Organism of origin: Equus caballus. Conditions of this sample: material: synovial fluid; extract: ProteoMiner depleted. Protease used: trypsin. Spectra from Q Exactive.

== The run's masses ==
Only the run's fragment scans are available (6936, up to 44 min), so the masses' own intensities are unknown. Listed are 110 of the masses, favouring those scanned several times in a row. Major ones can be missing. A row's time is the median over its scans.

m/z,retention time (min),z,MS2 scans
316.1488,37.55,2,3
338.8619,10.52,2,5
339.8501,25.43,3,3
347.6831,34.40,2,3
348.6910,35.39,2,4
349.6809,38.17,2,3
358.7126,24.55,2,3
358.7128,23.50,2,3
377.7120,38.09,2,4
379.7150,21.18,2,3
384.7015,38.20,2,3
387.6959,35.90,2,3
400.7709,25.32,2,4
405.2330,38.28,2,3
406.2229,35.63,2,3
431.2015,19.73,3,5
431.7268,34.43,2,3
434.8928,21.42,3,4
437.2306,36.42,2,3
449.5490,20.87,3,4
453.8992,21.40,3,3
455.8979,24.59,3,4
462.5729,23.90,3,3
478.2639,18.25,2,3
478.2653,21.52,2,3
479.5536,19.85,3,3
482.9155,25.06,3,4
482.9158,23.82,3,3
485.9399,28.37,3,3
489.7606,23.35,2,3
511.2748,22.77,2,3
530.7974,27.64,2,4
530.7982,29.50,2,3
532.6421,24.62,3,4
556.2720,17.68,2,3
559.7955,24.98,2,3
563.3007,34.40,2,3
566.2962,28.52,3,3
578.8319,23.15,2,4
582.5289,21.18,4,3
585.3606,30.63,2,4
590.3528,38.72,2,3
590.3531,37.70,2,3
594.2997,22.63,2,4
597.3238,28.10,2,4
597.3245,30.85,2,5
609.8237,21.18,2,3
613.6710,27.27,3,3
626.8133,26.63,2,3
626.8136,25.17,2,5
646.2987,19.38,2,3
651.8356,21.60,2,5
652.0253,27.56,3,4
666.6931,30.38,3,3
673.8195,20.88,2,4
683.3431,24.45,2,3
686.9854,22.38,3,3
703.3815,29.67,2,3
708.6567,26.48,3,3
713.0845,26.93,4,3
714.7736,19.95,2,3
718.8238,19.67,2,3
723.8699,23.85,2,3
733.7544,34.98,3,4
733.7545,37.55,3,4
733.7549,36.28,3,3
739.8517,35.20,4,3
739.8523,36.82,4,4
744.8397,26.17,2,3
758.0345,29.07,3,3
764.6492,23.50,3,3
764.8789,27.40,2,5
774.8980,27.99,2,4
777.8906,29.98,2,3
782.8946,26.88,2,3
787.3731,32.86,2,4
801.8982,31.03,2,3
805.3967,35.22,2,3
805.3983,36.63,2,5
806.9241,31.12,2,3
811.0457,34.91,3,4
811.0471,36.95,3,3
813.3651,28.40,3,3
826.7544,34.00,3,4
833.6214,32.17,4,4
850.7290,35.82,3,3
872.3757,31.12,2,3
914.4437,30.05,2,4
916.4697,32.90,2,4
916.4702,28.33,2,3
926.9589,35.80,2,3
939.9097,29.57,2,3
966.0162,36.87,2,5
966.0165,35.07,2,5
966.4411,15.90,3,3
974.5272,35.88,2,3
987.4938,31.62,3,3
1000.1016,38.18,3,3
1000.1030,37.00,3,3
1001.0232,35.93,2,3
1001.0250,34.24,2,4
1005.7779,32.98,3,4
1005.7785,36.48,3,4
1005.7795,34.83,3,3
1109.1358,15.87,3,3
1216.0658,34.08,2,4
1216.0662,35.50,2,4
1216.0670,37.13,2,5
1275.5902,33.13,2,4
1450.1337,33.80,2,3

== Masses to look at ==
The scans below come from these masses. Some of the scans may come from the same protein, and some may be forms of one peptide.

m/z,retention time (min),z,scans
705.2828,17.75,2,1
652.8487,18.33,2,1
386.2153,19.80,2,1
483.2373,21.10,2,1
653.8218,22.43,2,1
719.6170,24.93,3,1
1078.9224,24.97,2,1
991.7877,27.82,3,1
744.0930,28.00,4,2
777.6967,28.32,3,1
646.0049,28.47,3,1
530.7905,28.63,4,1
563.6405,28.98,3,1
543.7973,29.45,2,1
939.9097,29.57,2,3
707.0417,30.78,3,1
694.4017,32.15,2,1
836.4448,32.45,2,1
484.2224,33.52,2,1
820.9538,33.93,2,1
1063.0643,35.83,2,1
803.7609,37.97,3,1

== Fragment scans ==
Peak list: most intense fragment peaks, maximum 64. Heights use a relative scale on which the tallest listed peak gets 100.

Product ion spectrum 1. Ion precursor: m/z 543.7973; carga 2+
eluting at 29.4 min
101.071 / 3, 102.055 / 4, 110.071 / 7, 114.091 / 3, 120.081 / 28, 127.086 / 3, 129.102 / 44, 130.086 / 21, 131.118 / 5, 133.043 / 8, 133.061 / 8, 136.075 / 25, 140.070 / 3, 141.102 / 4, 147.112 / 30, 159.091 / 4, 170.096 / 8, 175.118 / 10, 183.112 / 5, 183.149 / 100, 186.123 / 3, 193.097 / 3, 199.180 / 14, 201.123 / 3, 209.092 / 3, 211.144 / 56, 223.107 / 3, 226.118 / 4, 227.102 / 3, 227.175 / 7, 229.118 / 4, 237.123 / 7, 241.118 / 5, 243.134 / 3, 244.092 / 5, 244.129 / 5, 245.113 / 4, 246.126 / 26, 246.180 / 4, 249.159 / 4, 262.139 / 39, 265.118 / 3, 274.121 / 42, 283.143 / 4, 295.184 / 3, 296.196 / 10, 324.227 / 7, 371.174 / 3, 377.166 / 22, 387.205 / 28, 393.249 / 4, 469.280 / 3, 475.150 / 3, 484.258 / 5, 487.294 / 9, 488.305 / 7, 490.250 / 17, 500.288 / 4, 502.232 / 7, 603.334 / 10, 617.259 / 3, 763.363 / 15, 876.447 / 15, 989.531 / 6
What each peak is:
147.112	y1+
262.139	y2+
377.166	y3+
490.250	y4+
603.334	y5+
763.363	y6+
876.447	y7+
989.531	y8+
211.144	b2+
324.227	b3+
484.258	b4+
129.102	y1-H2O+
130.086	y1-NH3+
244.129	y2-H2O+
245.113	y2-NH3+
183.149	a2+
199.180	int(LI-CO)
201.123	int(LD-CO)
227.175	int(LI)
229.118	int(LD)
246.126	int(IC[Carbamidomethyl]-CO)
274.121	int(IC[Carbamidomethyl])
387.205	int(LIC[Carbamidomethyl])
500.288	int(LIC[Carbamidomethyl]L)
502.232	int(C[Carbamidomethyl]LLD)
133.043	C(cam) immonium
First choice: PLIC[Carbamidomethyl]LLDDK
Estimated probability: 90%

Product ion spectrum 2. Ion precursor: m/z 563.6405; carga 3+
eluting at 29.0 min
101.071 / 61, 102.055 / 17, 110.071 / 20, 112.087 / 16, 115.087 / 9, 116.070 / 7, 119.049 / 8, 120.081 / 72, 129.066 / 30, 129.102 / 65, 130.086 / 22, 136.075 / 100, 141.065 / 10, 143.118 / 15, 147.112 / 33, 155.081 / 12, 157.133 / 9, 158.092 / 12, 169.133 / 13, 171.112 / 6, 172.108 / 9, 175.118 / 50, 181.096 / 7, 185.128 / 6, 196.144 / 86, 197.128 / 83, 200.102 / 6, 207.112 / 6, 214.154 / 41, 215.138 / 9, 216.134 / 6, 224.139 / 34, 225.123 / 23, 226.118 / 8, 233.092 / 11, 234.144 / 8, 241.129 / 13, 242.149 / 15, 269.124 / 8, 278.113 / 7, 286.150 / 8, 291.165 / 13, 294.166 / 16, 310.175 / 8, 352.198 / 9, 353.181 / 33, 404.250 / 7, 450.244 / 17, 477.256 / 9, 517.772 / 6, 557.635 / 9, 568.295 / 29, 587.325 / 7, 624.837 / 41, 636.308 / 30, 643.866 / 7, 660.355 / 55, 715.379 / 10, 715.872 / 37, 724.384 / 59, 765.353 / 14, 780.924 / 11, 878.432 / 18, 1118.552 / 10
What each peak is:
175.118	y1+
450.244	y3+
636.308	y5+
765.353	y6+
878.432	y7+
517.772	y8++
568.295	y9++
624.837	y10++
660.355	y11++
724.384	y12++
780.924	y13++
242.149	b2+
158.092	y1-NH3+
286.150	y2-NH3+
1118.552	y9-NH3+
715.379	y12-H2O++
715.872	y12-NH3++
224.139	b2-H2O+
225.123	b2-NH3+
352.198	b3-H2O+
353.181	b3-NH3+
101.071	a1+
214.154	a2+
557.635	precursor-H2O+++
157.133	int(AL-CO)
172.108	int(QA-CO)
185.128	int(AL)
197.128	int(LT-H2O)
200.102	int(QA)
215.138	int(LT)
102.055	E immonium
112.087	R-NH3 immonium
120.081	F immonium
First choice: QLQALTRLEGEFQR
Estimated probability: 99%
Source protein: Extracellular matrix protein 1 (ECM1, F6QYS3)

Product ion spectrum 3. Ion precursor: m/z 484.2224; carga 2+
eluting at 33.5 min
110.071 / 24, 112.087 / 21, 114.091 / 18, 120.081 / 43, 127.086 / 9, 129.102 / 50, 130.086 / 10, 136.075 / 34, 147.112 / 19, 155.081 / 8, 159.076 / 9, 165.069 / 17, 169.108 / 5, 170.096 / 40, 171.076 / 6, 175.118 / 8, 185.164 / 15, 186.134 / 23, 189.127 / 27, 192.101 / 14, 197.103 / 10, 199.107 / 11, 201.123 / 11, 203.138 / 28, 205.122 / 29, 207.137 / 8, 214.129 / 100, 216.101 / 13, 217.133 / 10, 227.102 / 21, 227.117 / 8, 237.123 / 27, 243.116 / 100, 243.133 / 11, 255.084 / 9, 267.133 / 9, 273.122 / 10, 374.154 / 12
What each peak is: none made
First choice: none found

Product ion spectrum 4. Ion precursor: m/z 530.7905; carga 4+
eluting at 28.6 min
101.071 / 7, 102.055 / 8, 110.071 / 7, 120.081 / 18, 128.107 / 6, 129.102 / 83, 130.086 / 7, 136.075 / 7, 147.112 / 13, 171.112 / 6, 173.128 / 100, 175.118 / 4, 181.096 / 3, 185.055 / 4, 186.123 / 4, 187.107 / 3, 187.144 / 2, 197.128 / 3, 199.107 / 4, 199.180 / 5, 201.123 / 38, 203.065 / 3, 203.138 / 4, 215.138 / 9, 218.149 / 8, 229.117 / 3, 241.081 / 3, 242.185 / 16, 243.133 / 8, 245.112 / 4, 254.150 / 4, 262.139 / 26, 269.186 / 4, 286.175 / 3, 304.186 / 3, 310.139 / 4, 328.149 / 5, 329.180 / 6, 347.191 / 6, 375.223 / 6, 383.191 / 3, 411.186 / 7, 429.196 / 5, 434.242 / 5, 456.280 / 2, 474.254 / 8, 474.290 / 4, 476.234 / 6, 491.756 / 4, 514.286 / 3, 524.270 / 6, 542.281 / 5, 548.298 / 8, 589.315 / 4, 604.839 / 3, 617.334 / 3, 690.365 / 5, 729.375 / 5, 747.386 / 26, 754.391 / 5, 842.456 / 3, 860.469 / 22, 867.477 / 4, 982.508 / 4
What each peak is:
147.112	y1+
617.334	y5+
754.391	y6+
867.477	y7+
434.242	y7++
982.508	y8+
491.756	y8++
548.298	y9++
604.839	y10++
542.281	b5+
129.102	y1-H2O+
130.086	y1-NH3+
524.270	b5-H2O+
514.286	a5+
101.071	Q immonium
102.055	E immonium
110.071	H immonium
First choice: LPTETLQELLDLHRANEK
Estimated probability: 90%
Source protein: Guanylate binding protein 1 (GBP1, F7D8W6)
Apparently also in the isolation window: SLLGTLEEAK (2+, m/z 530.80): b2+ 201.123, y2+ 218.149, y3+ 347.191, y4+ 476.234, y5+ 589.315, y6+ 690.365, y7+ 747.386, y8+ 860.469

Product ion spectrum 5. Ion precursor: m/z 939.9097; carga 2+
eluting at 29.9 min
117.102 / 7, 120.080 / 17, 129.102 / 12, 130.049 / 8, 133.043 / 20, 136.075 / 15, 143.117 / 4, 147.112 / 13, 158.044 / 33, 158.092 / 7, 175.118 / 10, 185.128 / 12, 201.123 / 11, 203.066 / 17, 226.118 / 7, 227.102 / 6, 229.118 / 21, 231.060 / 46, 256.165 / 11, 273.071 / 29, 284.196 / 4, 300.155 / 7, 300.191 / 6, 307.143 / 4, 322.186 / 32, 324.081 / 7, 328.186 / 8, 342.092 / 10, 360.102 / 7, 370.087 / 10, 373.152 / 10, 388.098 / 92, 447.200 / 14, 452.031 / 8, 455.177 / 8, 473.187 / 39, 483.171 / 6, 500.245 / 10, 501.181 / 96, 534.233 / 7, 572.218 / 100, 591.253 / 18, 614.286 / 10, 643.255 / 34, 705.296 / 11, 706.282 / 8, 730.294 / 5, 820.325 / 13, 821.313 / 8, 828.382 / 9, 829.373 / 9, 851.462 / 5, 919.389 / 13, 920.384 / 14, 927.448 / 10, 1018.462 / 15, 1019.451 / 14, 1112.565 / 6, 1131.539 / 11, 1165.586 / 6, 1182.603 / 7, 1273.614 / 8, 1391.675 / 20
What each peak is: none made
First choice: no peptide assigned

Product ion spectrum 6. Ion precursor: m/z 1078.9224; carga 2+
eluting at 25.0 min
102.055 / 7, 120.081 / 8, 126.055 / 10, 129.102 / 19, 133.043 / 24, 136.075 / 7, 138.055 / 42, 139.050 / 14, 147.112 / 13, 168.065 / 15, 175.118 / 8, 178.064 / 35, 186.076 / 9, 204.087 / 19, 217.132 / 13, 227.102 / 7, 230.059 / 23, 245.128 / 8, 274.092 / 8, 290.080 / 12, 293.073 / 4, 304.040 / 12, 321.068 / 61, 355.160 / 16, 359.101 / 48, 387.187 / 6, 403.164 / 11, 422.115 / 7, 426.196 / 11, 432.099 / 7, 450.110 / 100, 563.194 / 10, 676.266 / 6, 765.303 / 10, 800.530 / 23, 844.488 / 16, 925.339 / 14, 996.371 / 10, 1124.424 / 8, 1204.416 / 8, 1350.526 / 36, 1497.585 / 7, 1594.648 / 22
What each peak is:
147.112	y1+
765.303	y6+
925.339	y7+
996.371	y8+
1124.424	y9+
1350.526	y11+
1497.585	y12+
1594.648	y13+
321.068	b2+
450.110	b3+
563.194	b4+
129.102	y1-H2O+
387.187	y3-H2O+
432.099	b3-H2O+
133.043	a1+
293.073	a2+
422.115	a3+
217.132	int(PF-CO)
227.102	int(PE)
245.128	int(PF)
290.080	int(C[Carbamidomethyl]E)
355.160	int(PEQ)
403.164	int(C[Carbamidomethyl]EL)
426.196	int(PEQA)
102.055	E immonium
120.081	F immonium
First choice: C[Carbamidomethyl]C[Carbamidomethyl]ELPFPEQAC[Carbamidomethyl]C[Carbamidomethyl]AEEEK
Estimated probability: 99%
Source protein: Extracellular matrix protein 1 (ECM1, F6QYS3)

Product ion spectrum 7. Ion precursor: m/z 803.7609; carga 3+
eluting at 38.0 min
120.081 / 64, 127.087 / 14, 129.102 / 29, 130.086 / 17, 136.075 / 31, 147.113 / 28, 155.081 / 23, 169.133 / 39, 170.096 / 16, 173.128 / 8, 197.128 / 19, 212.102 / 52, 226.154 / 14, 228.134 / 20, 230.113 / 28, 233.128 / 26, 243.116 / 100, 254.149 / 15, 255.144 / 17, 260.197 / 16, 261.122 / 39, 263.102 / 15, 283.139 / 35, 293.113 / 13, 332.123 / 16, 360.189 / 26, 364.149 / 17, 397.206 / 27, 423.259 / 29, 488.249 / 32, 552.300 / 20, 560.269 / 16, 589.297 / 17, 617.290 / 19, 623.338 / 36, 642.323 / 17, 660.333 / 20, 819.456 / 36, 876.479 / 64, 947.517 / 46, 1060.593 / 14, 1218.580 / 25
What each peak is:
147.113	y1+
260.197	y2+
423.259	y3+
552.300	y4+
623.338	y5+
819.456	y7+
876.479	y8+
947.517	y9+
1060.593	y10+
230.113	b3+
660.333	b7+
129.102	y1-H2O+
130.086	y1-NH3+
212.102	b3-H2O+
283.139	b4-H2O+
642.323	b7-H2O+
1218.580	b12-H2O+
127.087	int(GP-CO)
155.081	int(GP)
169.133	int(PV-CO)
197.128	int(PV)
228.134	int(VQ)
233.128	int(PY-CO)
254.149	int(GPV)
261.122	int(PY)
263.102	int(FD)
293.113	int(EY)
360.189	int(PYV)
364.149	int(AEY)
397.206	int(PVAE)
488.249	int(PYVQ)
560.269	int(PVAEY)
120.081	F immonium
136.075	Y immonium
First choice: AGTAPYVQVFDSLLAGPVAEYLK
Estimated probability: 99%
Source protein: Adenylyl cyclase-associated protein (A0A9L0R5P4)

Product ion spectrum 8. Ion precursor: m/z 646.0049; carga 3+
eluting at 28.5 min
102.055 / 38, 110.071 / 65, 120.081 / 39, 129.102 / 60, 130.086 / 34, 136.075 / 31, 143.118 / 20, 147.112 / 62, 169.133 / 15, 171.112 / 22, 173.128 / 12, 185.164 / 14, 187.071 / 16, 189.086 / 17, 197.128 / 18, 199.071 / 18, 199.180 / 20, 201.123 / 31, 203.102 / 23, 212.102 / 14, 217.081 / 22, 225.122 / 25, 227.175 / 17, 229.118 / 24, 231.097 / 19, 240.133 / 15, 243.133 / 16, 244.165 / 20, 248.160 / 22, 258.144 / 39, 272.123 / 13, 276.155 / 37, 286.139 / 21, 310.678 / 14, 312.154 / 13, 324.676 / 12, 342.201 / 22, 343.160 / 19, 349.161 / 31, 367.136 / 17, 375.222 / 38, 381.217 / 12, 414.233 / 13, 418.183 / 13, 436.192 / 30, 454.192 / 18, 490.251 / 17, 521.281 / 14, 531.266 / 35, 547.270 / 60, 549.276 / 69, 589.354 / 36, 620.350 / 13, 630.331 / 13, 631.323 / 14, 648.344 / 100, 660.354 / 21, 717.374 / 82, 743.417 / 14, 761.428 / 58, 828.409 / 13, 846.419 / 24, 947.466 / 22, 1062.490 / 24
What each peak is:
147.112	y1+
276.155	y2+
375.222	y3+
490.251	y4+
547.270	y5+
660.354	y6+
717.374	y7+
846.419	y8+
947.466	y9+
1062.490	y10+
212.102	b2+
349.161	b3+
436.192	b4+
549.276	b5+
648.344	b6+
324.676	b6++
761.428	b7+
381.217	b7++
129.102	y1-H2O+
130.086	y1-NH3+
258.144	y2-H2O+
828.409	y8-H2O+
418.183	b4-H2O+
531.266	b5-H2O+
630.331	b6-H2O+
631.323	b6-NH3+
743.417	b7-H2O+
521.281	a5+
620.350	a6+
143.118	int(GL-CO)
171.112	int(GL)
173.128	int(SL-CO)
187.071	int(EG)
189.086	int(DT-CO)
199.071	int(DT-H2O)
199.180	int(LL-CO)
201.123	int(SL)
203.102	int(TE-CO)
217.081	int(DT)
227.175	int(LL)
229.118	int(LD)
231.097	int(TE)
272.123	int(GDV)
286.139	int(LGD)
342.201	int(LLD)
343.160	int(GLGD)
102.055	E immonium
110.071	H immonium
First choice: PNHSLVLLDTEGLGDVEK
Estimated probability: 99%
Source protein: Guanylate binding protein 1 (GBP1, F7D8W6)

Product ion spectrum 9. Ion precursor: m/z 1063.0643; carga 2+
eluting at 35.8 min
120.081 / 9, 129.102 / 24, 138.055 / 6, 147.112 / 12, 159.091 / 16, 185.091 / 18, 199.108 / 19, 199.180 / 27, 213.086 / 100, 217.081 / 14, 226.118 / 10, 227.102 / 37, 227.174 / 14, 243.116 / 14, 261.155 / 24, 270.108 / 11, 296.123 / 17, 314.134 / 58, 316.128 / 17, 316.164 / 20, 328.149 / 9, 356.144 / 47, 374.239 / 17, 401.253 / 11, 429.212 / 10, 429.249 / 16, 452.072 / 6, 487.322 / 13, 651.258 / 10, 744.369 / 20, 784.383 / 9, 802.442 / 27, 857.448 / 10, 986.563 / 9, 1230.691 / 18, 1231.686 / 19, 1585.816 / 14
What each peak is:
147.112	y1+
261.155	y2+
374.239	y3+
487.322	y4+
802.442	y6+
986.563	y8+
1230.691	y10+
1585.816	y13+
227.174	b2+
129.102	y1-H2O+
199.180	a2+
296.123	int(PDT-H2O)
314.134	int(PDT)
316.164	int(PFA)
328.149	int(TPE)
356.144	int(PEE)
429.212	int(IWE)
429.249	int(PFAI)
744.369	int(PFAIWE)
120.081	F immonium
159.091	W immonium
1231.686	y10+ isotope
First choice: ILPDTPEEPFAIWEILNK
Estimated probability: 99%
Source protein: Collagen alpha-1(XIV) chain (COL14A1, A0A9L0RD15)

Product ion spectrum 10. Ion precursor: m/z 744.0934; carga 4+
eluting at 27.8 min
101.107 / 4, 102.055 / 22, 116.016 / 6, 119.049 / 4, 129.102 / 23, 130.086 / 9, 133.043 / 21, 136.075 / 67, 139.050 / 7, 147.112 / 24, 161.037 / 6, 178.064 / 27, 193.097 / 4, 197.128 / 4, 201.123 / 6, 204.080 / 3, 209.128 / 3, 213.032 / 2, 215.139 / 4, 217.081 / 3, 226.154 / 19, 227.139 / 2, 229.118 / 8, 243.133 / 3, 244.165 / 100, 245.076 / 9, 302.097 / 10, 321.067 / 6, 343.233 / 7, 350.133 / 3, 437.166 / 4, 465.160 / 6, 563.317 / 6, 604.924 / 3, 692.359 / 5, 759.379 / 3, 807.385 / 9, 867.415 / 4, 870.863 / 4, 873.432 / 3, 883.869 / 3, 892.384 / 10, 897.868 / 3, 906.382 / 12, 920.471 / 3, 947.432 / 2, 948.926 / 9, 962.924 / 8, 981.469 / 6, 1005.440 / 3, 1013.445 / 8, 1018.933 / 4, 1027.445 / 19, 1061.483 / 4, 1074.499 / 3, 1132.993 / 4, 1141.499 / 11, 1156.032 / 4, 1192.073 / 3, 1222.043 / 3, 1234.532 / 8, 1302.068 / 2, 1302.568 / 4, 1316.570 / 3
What each peak is:
147.112	y1+
244.165	y2+
343.233	y3+
563.317	y5+
692.359	y6+
807.385	y7+
920.471	y8+
321.067	b2+
870.863	b14++
906.382	b15++
962.924	b16++
1027.445	b17++
1141.499	b19++
1234.532	b21++
129.102	y1-H2O+
130.086	y1-NH3+
226.154	y2-H2O+
227.139	y2-NH3+
897.868	b15-NH3++
1018.933	b17-NH3++
1132.993	b19-NH3++
133.043	a1+
197.128	int(VP)
201.123	int(SL)
215.139	int(LE-CO)
217.081	int(TD)
229.118	int(LD)
243.133	int(LE)
245.076	int(DE)
302.097	int(DEG)
350.133	int(EGY)
465.160	int(DEGY)
101.107	K immonium
102.055	E immonium
136.075	Y immonium
First choice: C[Carbamidomethyl]C[Carbamidomethyl]TDSLAERRPC[Carbamidomethyl]FSALELDEGYVPK
Estimated probability: 99%
Source protein: Albumin (ALB, P35747)

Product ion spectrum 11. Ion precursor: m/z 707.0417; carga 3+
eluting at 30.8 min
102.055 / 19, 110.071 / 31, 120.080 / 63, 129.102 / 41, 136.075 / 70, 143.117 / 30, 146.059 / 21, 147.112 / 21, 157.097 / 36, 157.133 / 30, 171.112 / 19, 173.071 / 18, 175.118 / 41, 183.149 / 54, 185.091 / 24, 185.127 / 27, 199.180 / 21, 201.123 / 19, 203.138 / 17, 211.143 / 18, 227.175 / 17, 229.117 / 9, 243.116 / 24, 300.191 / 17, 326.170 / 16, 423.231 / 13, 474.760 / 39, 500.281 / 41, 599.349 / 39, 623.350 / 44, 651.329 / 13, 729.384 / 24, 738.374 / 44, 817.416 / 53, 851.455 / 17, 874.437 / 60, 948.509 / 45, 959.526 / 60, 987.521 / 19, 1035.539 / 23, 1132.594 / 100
What each peak is:
175.118	y1+
423.231	y3+
623.350	y5+
738.374	y6+
851.455	y7+
948.509	y8+
474.760	y8++
1035.539	y9+
1132.594	y10+
500.281	b4+
599.349	b5+
817.416	b6+
874.437	b7+
987.521	b8+
959.526	a8+
143.117	int(GI-CO)
157.097	int(PS-CO)
171.112	int(GI)
183.149	int(IP-CO)
185.091	int(PS)
201.123	int(TV)
211.143	int(IP)
229.117	int(EV)
326.170	int(PID)
102.055	E immonium
120.080	F immonium
First choice: RITEVW[Dioxidation]GIPSPIDTVFTR
Estimated probability: 90%
Source protein: SMB domain-containing protein (F6VTD3)

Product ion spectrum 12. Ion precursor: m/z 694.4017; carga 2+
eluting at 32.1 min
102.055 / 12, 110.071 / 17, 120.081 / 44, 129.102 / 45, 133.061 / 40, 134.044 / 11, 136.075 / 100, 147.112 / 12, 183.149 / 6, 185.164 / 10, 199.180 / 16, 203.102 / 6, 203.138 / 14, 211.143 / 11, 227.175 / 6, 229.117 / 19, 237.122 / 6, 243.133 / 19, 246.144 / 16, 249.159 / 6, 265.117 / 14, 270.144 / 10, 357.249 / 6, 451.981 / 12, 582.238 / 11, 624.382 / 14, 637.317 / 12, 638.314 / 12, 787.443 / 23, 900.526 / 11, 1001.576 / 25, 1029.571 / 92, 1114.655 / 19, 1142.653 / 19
What each peak is:
133.061	y1+
246.144	y2+
624.382	b6+
787.443	b7+
900.526	b8+
1029.571	b9+
1142.653	b10+
229.117	y2-NH3+
1001.576	a9+
1114.655	a10+
183.149	int(PI-CO)
199.180	int(LL-CO)
211.143	int(PI)
227.175	int(LL)
237.122	int(TY-CO)
243.133	int(LE)
265.117	int(TY)
102.055	E immonium
136.075	Y immonium
First choice: GRVPITYLELLN
Estimated probability: 99%
Source protein: Endophilin-B1 (SH3GLB1, A0A3Q2GTP1)

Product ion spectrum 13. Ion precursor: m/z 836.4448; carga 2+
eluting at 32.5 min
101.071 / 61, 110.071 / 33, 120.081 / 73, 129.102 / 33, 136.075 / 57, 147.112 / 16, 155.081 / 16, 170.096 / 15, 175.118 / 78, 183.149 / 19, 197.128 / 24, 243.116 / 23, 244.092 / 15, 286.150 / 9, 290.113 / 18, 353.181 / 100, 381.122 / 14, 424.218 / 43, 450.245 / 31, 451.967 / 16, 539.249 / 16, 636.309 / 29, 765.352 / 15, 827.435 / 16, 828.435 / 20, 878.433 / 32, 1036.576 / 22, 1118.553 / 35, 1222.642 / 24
Against scan 2, the neutral mass is about 17.02 Da lighter. Recurring here: scan 2's y1+, y3+, y5+, y6+ and y7+.
What each peak is:
175.118	y1+
450.245	y3+
636.309	y5+
765.352	y6+
878.433	y7+
353.181	b3+
424.218	b4+
1036.576	b9+
1222.642	b11+
286.150	y2-NH3+
1118.553	y9-NH3+
197.128	a2+
827.435	precursor-H2O++
101.071	Q immonium
120.081	F immonium
First choice: [Gln->pyro-Glu]-QLQALTRLEGEFQR
Estimated probability: 99%
Source protein: Extracellular matrix protein 1 (ECM1, F6QYS3)

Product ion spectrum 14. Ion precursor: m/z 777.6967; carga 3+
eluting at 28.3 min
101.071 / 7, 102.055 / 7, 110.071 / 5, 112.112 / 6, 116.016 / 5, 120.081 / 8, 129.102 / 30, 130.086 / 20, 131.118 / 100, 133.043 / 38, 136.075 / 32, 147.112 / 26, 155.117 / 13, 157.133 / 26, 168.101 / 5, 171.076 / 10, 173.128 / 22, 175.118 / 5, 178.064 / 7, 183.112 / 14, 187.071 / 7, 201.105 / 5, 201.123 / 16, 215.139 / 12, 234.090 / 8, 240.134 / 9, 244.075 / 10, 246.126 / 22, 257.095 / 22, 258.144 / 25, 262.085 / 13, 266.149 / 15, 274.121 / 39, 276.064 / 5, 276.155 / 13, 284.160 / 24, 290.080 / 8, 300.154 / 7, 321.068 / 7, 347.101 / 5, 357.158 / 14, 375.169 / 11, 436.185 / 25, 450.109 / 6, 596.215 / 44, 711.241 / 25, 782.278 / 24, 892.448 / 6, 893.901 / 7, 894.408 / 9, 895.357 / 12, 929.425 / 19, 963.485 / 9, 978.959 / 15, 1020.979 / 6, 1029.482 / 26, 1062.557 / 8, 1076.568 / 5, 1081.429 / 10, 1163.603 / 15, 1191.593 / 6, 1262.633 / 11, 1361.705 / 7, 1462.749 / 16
What each peak is:
147.112	y1+
276.155	y2+
436.185	y3+
596.215	y4+
711.241	y5+
782.278	y6+
895.357	y7+
1081.429	y9+
893.901	y15++
929.425	y16++
978.959	y17++
1029.482	y18++
274.121	b2+
375.169	b3+
129.102	y1-H2O+
130.086	y1-NH3+
258.144	y2-H2O+
357.158	b3-H2O+
246.126	a2+
173.128	int(TV-CO)
183.112	int(TV-H2O)
187.071	int(GE)
201.123	int(TV)
215.139	int(TL)
234.090	int(C[Carbamidomethyl]T-CO)
244.075	int(C[Carbamidomethyl]T-H2O)
262.085	int(C[Carbamidomethyl]T)
276.064	int(DC[Carbamidomethyl])
290.080	int(C[Carbamidomethyl]E)
300.154	int(GEL)
321.068	int(C[Carbamidomethyl]C[Carbamidomethyl])
347.101	int(ADC[Carbamidomethyl])
450.109	int(C[Carbamidomethyl]C[Carbamidomethyl]E)
102.055	E immonium
133.043	C(cam) immonium
136.075	Y immonium
894.408	y15++ isotope
First choice: LC[Carbamidomethyl]TVATLRATYGELADC[Carbamidomethyl]C[Carbamidomethyl]EK
Estimated probability: 99%
Source protein: Albumin (ALB, P35747)

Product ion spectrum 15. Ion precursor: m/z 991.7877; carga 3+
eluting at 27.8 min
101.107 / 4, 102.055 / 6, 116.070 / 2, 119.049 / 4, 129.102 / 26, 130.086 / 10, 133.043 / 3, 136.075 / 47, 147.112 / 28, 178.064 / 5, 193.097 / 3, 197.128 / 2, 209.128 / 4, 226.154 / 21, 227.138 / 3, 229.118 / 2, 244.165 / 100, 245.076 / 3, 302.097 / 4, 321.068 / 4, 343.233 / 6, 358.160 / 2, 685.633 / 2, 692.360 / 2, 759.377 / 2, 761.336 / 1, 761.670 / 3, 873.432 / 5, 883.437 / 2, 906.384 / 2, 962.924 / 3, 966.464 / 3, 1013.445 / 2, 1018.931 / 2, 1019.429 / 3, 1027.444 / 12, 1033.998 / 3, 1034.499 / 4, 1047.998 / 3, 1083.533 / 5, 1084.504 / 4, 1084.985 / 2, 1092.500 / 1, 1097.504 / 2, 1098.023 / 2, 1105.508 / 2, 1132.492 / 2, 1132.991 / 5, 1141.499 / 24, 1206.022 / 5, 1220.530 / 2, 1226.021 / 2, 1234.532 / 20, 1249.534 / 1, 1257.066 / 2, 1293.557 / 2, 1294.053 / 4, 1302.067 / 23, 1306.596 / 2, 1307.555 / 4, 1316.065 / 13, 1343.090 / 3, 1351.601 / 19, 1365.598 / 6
The same neutral mass as scan 10, in a different charge state and at about the same time. Shared peaks include that scan's b16++, b17++, b19++, b21++, y1+, y2+, y3+ and y6+.
What each peak is:
147.112	y1+
244.165	y2+
343.233	y3+
692.360	y6+
1083.533	y18++
321.068	b2+
1249.534	b10+
906.384	b15++
962.924	b16++
1027.444	b17++
1141.499	b19++
1206.022	b20++
1234.532	b21++
1316.065	b22++
1365.598	b23++
129.102	y1-H2O+
130.086	y1-NH3+
226.154	y2-H2O+
227.138	y2-NH3+
1018.931	b17-NH3++
1132.492	b19-H2O++
1132.991	b19-NH3++
1226.021	b21-NH3++
1307.555	b22-NH3++
133.043	a1+
197.128	int(VP)
229.118	int(LD)
245.076	int(DE)
302.097	int(DEG)
358.160	int(ELD)
101.107	K immonium
102.055	E immonium
136.075	Y immonium
1019.429	b17-NH3++ isotope
First choice: C[Carbamidomethyl]C[Carbamidomethyl]TDSLAERRPC[Carbamidomethyl]FSALELDEGYVPK
Estimated probability: 99%
Source protein: Albumin (ALB, P35747)

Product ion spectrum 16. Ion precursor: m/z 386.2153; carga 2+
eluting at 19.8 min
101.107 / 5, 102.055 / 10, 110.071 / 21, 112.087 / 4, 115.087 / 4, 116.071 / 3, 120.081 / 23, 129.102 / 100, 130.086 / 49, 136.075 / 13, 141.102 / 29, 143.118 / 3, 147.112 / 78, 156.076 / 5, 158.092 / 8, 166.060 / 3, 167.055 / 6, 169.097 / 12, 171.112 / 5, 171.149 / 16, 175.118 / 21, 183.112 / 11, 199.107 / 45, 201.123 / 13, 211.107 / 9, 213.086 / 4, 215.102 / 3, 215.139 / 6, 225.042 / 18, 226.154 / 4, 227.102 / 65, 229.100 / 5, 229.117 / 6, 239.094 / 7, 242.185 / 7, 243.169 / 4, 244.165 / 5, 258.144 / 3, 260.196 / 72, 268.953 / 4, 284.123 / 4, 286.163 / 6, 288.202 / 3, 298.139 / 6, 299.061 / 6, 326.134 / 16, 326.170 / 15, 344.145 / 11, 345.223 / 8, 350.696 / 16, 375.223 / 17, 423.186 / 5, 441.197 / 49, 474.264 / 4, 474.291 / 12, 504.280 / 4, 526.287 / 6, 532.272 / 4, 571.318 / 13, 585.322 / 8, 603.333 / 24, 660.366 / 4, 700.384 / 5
What each peak is:
147.112	y1+
260.196	y2+
375.223	y3+
474.291	y4+
603.333	y5+
700.384	y6+
350.696	y6++
169.097	b2+
298.139	b3+
129.102	y1-H2O+
130.086	y1-NH3+
242.185	y2-H2O+
243.169	y2-NH3+
585.322	y5-H2O+
141.102	a2+
326.134	int(EVD-H2O)
326.170	int(PEV)
344.145	int(EVD)
441.197	int(PEVD)
101.107	K immonium
102.055	E immonium
First choice: APEVDLK
Estimated probability: 50%
Next best: APEVDIK (confidence 50%)
The I/L forms fit the peaks equally well.
Source protein: AHNAK nucleoprotein (AHNAK, A0A3Q2HJF2)

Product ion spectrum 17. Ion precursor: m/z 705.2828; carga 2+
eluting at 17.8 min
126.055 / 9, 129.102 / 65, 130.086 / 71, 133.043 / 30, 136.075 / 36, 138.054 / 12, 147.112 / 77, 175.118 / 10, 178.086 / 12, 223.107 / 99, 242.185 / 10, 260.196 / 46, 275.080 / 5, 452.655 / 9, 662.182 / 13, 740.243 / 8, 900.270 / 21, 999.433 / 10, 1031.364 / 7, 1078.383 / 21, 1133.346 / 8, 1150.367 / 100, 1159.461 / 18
What each peak is:
147.112	y1+
260.196	y2+
999.433	y9+
1159.461	y10+
662.182	b5+
1150.367	b10+
129.102	y1-H2O+
130.086	y1-NH3+
242.185	y2-H2O+
1133.346	b10-NH3+
223.107	a2+
275.080	int(C[Carbamidomethyl]N)
133.043	C(cam) immonium
136.075	Y immonium
First choice: SYC[Carbamidomethyl]NDQSTGDIK with a sodium ion in place of a proton (+21.982 Da) (unlocalised)
Estimated probability: 40%
Next best: none of these (confidence 60%)
Source protein: Hypoxanthine phosphoribosyltransferase (HPRT1, F6SZG4), if the peptide is right

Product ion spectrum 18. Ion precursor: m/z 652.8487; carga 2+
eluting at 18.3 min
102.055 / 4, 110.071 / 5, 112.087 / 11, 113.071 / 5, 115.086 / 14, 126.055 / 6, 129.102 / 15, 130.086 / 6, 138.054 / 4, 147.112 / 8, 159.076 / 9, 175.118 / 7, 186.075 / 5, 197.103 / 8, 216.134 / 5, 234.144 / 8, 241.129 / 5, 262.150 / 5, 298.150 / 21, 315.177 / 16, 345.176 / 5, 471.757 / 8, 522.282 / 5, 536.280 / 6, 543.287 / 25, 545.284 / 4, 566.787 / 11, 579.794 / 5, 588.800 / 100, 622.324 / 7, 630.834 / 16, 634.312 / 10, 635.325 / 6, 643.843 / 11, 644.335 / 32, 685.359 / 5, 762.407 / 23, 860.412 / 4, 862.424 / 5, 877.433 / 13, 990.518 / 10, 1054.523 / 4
What each peak is:
147.112	y1+
234.144	y2+
762.407	y7+
877.433	y8+
990.518	y9+
159.076	b2+
315.177	b3+
543.287	b5+
685.359	b7+
471.757	b9++
536.280	b10++
579.794	b11++
129.102	y1-H2O+
130.086	y1-NH3+
216.134	y2-H2O+
345.176	y3-H2O+
860.412	y8-NH3+
298.150	b3-NH3+
1054.523	b10-NH3+
643.843	precursor-H2O++
644.335	precursor-NH3++
102.055	E immonium
112.087	R-NH3 immonium
First choice: TGRIDAATRESK
Estimated probability: 99%
Source protein: Fibrinogen gamma chain (FGG, F6W2Y1)

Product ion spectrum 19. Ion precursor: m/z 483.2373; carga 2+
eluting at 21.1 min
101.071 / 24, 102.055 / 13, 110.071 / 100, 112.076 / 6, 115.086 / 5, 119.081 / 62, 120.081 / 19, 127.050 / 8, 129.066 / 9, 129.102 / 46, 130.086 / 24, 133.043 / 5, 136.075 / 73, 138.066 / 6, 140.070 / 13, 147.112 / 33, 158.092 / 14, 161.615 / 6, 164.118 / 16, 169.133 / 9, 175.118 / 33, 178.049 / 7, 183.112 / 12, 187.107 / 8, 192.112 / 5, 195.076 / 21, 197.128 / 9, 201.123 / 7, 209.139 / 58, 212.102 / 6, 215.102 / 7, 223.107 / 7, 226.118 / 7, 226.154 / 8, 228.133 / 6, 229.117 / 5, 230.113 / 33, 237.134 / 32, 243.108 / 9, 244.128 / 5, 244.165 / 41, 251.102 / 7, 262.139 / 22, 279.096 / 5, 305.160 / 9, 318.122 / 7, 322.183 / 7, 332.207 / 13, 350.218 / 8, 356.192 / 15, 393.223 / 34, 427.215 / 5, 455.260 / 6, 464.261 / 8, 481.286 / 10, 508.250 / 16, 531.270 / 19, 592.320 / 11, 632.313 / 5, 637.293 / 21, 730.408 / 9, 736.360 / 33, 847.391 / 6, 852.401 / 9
What each peak is:
175.118	y1+
322.183	y2+
393.223	y3+
508.250	y4+
637.293	y5+
736.360	y6+
230.113	b2+
158.092	y1-NH3+
305.160	y2-NH3+
847.391	y7-NH3+
212.102	b2-H2O+
101.071	Q immonium
102.055	E immonium
120.081	F immonium
First choice: TQVEDAFR
Estimated probability: 99%
Source protein: Fatty acid synthase (FASN, F7DDN1)
Apparently also in the isolation window: HVLNQIDK (2+, m/z 483.77): y1+ 147.112, b2+ 237.134, y2+ 262.139, b3+ 350.218, b4+ 464.261, b5+ 592.320, y6+ 730.408

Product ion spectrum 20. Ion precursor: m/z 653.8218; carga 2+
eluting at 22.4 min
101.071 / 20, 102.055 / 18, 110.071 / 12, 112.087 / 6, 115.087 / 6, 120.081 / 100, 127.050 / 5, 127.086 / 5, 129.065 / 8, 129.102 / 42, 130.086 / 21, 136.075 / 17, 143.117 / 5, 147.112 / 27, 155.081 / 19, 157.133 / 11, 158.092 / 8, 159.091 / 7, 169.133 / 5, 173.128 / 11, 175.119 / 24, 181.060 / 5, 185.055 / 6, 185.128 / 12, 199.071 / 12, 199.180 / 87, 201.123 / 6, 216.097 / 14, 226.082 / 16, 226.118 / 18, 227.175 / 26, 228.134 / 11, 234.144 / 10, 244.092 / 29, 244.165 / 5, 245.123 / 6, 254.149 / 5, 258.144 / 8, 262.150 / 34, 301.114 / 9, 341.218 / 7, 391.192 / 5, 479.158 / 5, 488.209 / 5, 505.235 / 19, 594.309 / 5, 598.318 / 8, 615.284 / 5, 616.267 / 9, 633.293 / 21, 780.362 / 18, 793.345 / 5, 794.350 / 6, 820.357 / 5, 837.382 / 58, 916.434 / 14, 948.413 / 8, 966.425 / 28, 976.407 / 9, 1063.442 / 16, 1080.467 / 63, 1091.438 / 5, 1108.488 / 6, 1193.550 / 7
What each peak is:
175.119	y1+
262.150	y2+
391.192	y3+
505.235	y4+
633.293	y5+
780.362	y6+
837.382	y7+
966.425	y8+
1080.467	y9+
1193.550	y10+
227.175	b2+
341.218	b3+
158.092	y1-NH3+
245.123	y2-NH3+
488.209	y4-NH3+
615.284	y5-H2O+
616.267	y5-NH3+
820.357	y7-NH3+
948.413	y8-H2O+
1063.442	y9-NH3+
199.180	a2+
216.097	int(NE-CO)
226.082	int(NE-H2O)
228.134	int(LN)
244.092	int(NE)
301.114	int(NEG)
101.071	Q immonium
102.055	E immonium
112.087	R-NH3 immonium
120.081	F immonium
First choice: LLNEGFQNESR
Estimated probability: 99%
Source protein: a variant or close relative of Guanylate binding protein 1 (GBP1, F7D8W6)

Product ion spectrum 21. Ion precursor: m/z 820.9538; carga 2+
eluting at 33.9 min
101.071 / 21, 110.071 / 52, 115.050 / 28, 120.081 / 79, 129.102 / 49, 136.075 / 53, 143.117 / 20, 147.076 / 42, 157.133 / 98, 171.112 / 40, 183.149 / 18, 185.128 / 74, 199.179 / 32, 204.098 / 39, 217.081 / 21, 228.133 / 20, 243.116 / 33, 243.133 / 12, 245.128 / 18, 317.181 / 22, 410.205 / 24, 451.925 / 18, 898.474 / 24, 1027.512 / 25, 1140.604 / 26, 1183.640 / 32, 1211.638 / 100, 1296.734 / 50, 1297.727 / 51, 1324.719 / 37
What each peak is:
147.076	y2+
204.098	y3+
317.181	y4+
185.128	b2+
1027.512	b9+
1140.604	b10+
1211.638	b11+
1324.719	b12+
157.133	a2+
1183.640	a11+
1296.734	a12+
115.050	int(GG)
143.117	int(LG-CO)
171.112	int(LG)
217.081	int(ES)
228.133	int(LGG)
243.133	int(LE)
245.128	int(PF)
120.081	F immonium
1297.727	a12+ isotope
First choice: ALESPERPFLAILGGA
Estimated probability: 90%
Source protein: Phosphoglycerate kinase 1 (PGK1, P00559)

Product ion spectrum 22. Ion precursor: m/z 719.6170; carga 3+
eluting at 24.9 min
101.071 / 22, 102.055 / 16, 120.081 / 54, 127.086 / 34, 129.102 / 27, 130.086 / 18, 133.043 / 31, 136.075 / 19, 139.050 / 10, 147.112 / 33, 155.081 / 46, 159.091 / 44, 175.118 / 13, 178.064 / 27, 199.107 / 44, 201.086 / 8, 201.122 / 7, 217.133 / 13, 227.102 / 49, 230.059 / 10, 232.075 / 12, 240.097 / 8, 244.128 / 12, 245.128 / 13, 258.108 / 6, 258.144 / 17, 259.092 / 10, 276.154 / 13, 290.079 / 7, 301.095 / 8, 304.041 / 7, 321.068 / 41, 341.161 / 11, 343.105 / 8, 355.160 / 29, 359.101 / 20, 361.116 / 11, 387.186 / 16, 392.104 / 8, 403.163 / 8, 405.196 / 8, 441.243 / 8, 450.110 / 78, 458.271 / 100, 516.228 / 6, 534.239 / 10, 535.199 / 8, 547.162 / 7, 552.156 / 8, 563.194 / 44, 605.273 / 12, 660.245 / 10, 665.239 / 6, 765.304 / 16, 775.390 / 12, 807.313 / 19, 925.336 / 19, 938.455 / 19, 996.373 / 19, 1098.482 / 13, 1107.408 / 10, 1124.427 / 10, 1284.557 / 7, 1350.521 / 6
The same neutral mass as scan 6, at another charge and at about the same time. Recurring here: scan 6's b3+, b4+, y1+, y6+, y7+, y8+, y9+ and y11+.
What each peak is:
147.112	y1+
276.154	y2+
405.196	y3+
534.239	y4+
605.273	y5+
765.304	y6+
925.336	y7+
996.373	y8+
1124.427	y9+
1350.521	y11+
321.068	b2+
450.110	b3+
563.194	b4+
660.245	b5+
807.313	b6+
129.102	y1-H2O+
130.086	y1-NH3+
258.144	y2-H2O+
387.186	y3-H2O+
516.228	y4-H2O+
1107.408	y9-NH3+
133.043	a1+
535.199	a4+
343.105	int(C[Carbamidomethyl]AE-H2O)
355.160	int(PEQ)
361.116	int(C[Carbamidomethyl]AE)
392.104	int(AC[Carbamidomethyl]C[Carbamidomethyl])
403.163	int(C[Carbamidomethyl]EL)
101.071	Q immonium
102.055	E immonium
120.081	F immonium
First choice: C[Carbamidomethyl]C[Carbamidomethyl]ELPFPEQAC[Carbamidomethyl]C[Carbamidomethyl]AEEEK
Estimated probability: 99%
Source protein: Extracellular matrix protein 1 (ECM1, F6QYS3)
Apparently also in the isolation window: GPWC[Carbamidomethyl]YTTDPSVR (2+, m/z 719.82): b2+ 155.081, y1+ 175.118, b3+ 341.161, y4+ 458.271, y7+ 775.390, y8+ 938.455, y9+ 1098.482, y10+ 1284.557

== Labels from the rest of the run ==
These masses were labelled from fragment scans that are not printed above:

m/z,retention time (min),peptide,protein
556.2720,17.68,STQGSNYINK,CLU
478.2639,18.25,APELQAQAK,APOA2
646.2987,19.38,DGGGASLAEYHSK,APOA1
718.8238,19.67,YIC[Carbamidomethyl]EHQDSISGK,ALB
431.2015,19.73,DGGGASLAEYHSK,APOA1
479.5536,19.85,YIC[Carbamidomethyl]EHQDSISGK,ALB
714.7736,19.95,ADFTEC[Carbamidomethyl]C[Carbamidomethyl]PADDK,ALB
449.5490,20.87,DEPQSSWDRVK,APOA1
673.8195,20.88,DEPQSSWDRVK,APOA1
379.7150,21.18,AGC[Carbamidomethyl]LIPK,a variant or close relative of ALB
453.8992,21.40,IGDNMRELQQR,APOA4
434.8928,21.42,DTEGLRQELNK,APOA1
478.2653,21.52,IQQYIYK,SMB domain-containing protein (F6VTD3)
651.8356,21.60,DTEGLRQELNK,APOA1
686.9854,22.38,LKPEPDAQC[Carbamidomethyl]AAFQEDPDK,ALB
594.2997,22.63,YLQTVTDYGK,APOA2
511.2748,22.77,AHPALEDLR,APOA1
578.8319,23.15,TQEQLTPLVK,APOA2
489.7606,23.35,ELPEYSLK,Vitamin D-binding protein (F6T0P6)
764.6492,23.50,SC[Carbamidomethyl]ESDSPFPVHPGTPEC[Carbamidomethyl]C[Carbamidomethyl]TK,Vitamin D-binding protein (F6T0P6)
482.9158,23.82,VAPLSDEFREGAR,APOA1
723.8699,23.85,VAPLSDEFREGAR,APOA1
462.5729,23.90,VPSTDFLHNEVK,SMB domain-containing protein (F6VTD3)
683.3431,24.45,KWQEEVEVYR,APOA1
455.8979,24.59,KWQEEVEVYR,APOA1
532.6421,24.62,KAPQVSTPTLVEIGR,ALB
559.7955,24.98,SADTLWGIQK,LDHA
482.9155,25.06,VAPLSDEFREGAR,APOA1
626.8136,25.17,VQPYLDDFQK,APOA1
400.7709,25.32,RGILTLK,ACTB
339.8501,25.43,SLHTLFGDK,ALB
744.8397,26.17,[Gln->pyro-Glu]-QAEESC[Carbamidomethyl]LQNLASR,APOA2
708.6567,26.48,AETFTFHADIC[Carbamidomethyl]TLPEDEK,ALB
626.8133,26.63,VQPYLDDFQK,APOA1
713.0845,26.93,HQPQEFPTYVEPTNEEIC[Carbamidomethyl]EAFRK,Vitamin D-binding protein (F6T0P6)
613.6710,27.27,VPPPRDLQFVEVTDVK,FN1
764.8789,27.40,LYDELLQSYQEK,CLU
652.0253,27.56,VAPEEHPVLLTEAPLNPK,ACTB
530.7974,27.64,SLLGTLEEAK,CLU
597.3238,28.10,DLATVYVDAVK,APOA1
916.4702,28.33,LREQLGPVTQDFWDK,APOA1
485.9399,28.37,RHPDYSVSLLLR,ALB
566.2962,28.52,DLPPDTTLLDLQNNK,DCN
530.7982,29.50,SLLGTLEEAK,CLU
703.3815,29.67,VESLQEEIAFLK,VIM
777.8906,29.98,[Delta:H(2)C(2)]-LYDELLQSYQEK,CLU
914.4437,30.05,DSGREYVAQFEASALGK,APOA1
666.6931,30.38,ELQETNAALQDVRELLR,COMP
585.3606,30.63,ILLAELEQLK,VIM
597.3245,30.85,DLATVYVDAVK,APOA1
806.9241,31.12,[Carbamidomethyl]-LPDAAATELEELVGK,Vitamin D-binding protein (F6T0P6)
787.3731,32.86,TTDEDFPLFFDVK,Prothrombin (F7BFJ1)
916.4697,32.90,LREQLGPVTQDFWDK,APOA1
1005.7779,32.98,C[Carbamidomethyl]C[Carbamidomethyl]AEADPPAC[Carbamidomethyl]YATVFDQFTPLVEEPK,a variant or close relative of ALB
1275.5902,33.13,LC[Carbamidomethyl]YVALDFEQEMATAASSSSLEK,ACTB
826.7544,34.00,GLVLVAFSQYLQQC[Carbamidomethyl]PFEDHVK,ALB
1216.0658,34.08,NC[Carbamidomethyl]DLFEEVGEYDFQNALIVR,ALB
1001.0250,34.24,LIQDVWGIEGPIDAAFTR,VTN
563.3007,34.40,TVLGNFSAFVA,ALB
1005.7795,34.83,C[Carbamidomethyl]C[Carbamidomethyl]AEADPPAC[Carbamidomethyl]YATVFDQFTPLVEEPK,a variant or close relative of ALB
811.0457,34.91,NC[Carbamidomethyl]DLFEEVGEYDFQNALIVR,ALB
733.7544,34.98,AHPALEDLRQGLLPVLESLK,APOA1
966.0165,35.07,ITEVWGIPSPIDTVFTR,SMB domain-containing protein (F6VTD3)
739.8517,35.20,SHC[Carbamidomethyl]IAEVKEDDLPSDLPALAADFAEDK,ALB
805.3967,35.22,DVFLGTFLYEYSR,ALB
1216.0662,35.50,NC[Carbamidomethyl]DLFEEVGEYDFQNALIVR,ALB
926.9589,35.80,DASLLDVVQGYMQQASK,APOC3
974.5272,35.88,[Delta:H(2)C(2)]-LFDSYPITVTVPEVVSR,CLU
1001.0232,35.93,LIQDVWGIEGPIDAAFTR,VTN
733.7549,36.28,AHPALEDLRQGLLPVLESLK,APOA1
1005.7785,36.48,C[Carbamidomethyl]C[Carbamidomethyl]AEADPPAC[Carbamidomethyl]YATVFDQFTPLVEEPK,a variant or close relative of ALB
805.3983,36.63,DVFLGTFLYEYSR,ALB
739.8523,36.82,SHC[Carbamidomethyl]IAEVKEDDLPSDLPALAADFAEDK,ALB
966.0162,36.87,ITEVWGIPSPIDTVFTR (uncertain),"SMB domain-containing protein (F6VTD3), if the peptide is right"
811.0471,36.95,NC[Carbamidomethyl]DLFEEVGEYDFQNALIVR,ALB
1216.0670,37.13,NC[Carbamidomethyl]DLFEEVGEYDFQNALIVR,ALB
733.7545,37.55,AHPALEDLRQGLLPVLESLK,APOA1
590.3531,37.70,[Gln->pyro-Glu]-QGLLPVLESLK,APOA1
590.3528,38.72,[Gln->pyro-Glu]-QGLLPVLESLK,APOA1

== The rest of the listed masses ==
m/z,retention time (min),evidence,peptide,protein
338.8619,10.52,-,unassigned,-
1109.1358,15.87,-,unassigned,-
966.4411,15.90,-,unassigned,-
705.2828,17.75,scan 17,SYC[Carbamidomethyl]NDQSTGDIK + a sodium ion in place of a proton (+21.982 Da) (site open) (only a guess),"HPRT1, if the peptide is right"
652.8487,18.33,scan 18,TGRIDAATRESK,FGG
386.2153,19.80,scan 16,APEVDLK (I or L uncertain),AHNAK
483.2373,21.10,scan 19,TQVEDAFR,FASN
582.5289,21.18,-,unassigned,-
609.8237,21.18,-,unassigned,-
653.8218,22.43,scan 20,LLNEGFQNESR,a variant or close relative of GBP1
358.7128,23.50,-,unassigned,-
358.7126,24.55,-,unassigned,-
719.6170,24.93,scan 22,C[Carbamidomethyl]C[Carbamidomethyl]ELPFPEQAC[Carbamidomethyl]C[Carbamidomethyl]AEEEK,ECM1
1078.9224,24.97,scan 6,C[Carbamidomethyl]C[Carbamidomethyl]ELPFPEQAC[Carbamidomethyl]C[Carbamidomethyl]AEEEK,ECM1
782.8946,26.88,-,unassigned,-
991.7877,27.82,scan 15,C[Carbamidomethyl]C[Carbamidomethyl]TDSLAERRPC[Carbamidomethyl]FSALELDEGYVPK,ALB
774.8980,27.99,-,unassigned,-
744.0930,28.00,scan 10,C[Carbamidomethyl]C[Carbamidomethyl]TDSLAERRPC[Carbamidomethyl]FSALELDEGYVPK,ALB
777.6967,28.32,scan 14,LC[Carbamidomethyl]TVATLRATYGELADC[Carbamidomethyl]C[Carbamidomethyl]EK,ALB
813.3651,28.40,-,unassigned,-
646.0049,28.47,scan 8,PNHSLVLLDTEGLGDVEK,GBP1
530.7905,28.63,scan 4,LPTETLQELLDLHRANEK,GBP1
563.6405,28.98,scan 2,QLQALTRLEGEFQR,ECM1
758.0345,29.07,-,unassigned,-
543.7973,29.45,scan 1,PLIC[Carbamidomethyl]LLDDK,-
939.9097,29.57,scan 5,unassigned,-
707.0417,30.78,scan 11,RITEVW[Dioxidation]GIPSPIDTVFTR,SMB domain-containing protein (F6VTD3)
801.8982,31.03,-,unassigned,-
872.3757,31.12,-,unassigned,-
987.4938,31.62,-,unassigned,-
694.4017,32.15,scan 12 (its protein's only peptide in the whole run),GRVPITYLELLN,SH3GLB1 (rests on one peptide)
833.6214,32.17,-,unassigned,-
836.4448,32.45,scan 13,[Gln->pyro-Glu]-QLQALTRLEGEFQR,ECM1
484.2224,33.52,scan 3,unassigned,-
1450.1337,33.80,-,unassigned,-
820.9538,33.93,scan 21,ALESPERPFLAILGGA,PGK1
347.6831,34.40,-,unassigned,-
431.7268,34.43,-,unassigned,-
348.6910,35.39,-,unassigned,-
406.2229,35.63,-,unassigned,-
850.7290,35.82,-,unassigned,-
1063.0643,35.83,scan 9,ILPDTPEEPFAIWEILNK,COL14A1
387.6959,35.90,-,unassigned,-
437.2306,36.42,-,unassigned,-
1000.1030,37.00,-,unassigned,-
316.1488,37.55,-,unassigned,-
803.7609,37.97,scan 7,AGTAPYVQVFDSLLAGPVAEYLK,Adenylyl cyclase-associated protein (A0A9L0R5P4)
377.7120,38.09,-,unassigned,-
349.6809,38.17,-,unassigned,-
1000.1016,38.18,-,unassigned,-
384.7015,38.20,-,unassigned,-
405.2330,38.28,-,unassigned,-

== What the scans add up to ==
- Scans 2, 6, 13 and 22: 2 peptides of Extracellular matrix protein 1 (ECM1, F6QYS3). These scans cover residues 356-369 and 471-487 of its 562 residues.
- Scans 4, 8 and 20: 3 peptides of Guanylate binding protein 1 (GBP1, F7D8W6) or of its close relatives.
- Scans 10, 14 and 15: 2 peptides of Albumin (ALB, P35747). These scans cover residues 98-117 and 499-523 of its 607 residues.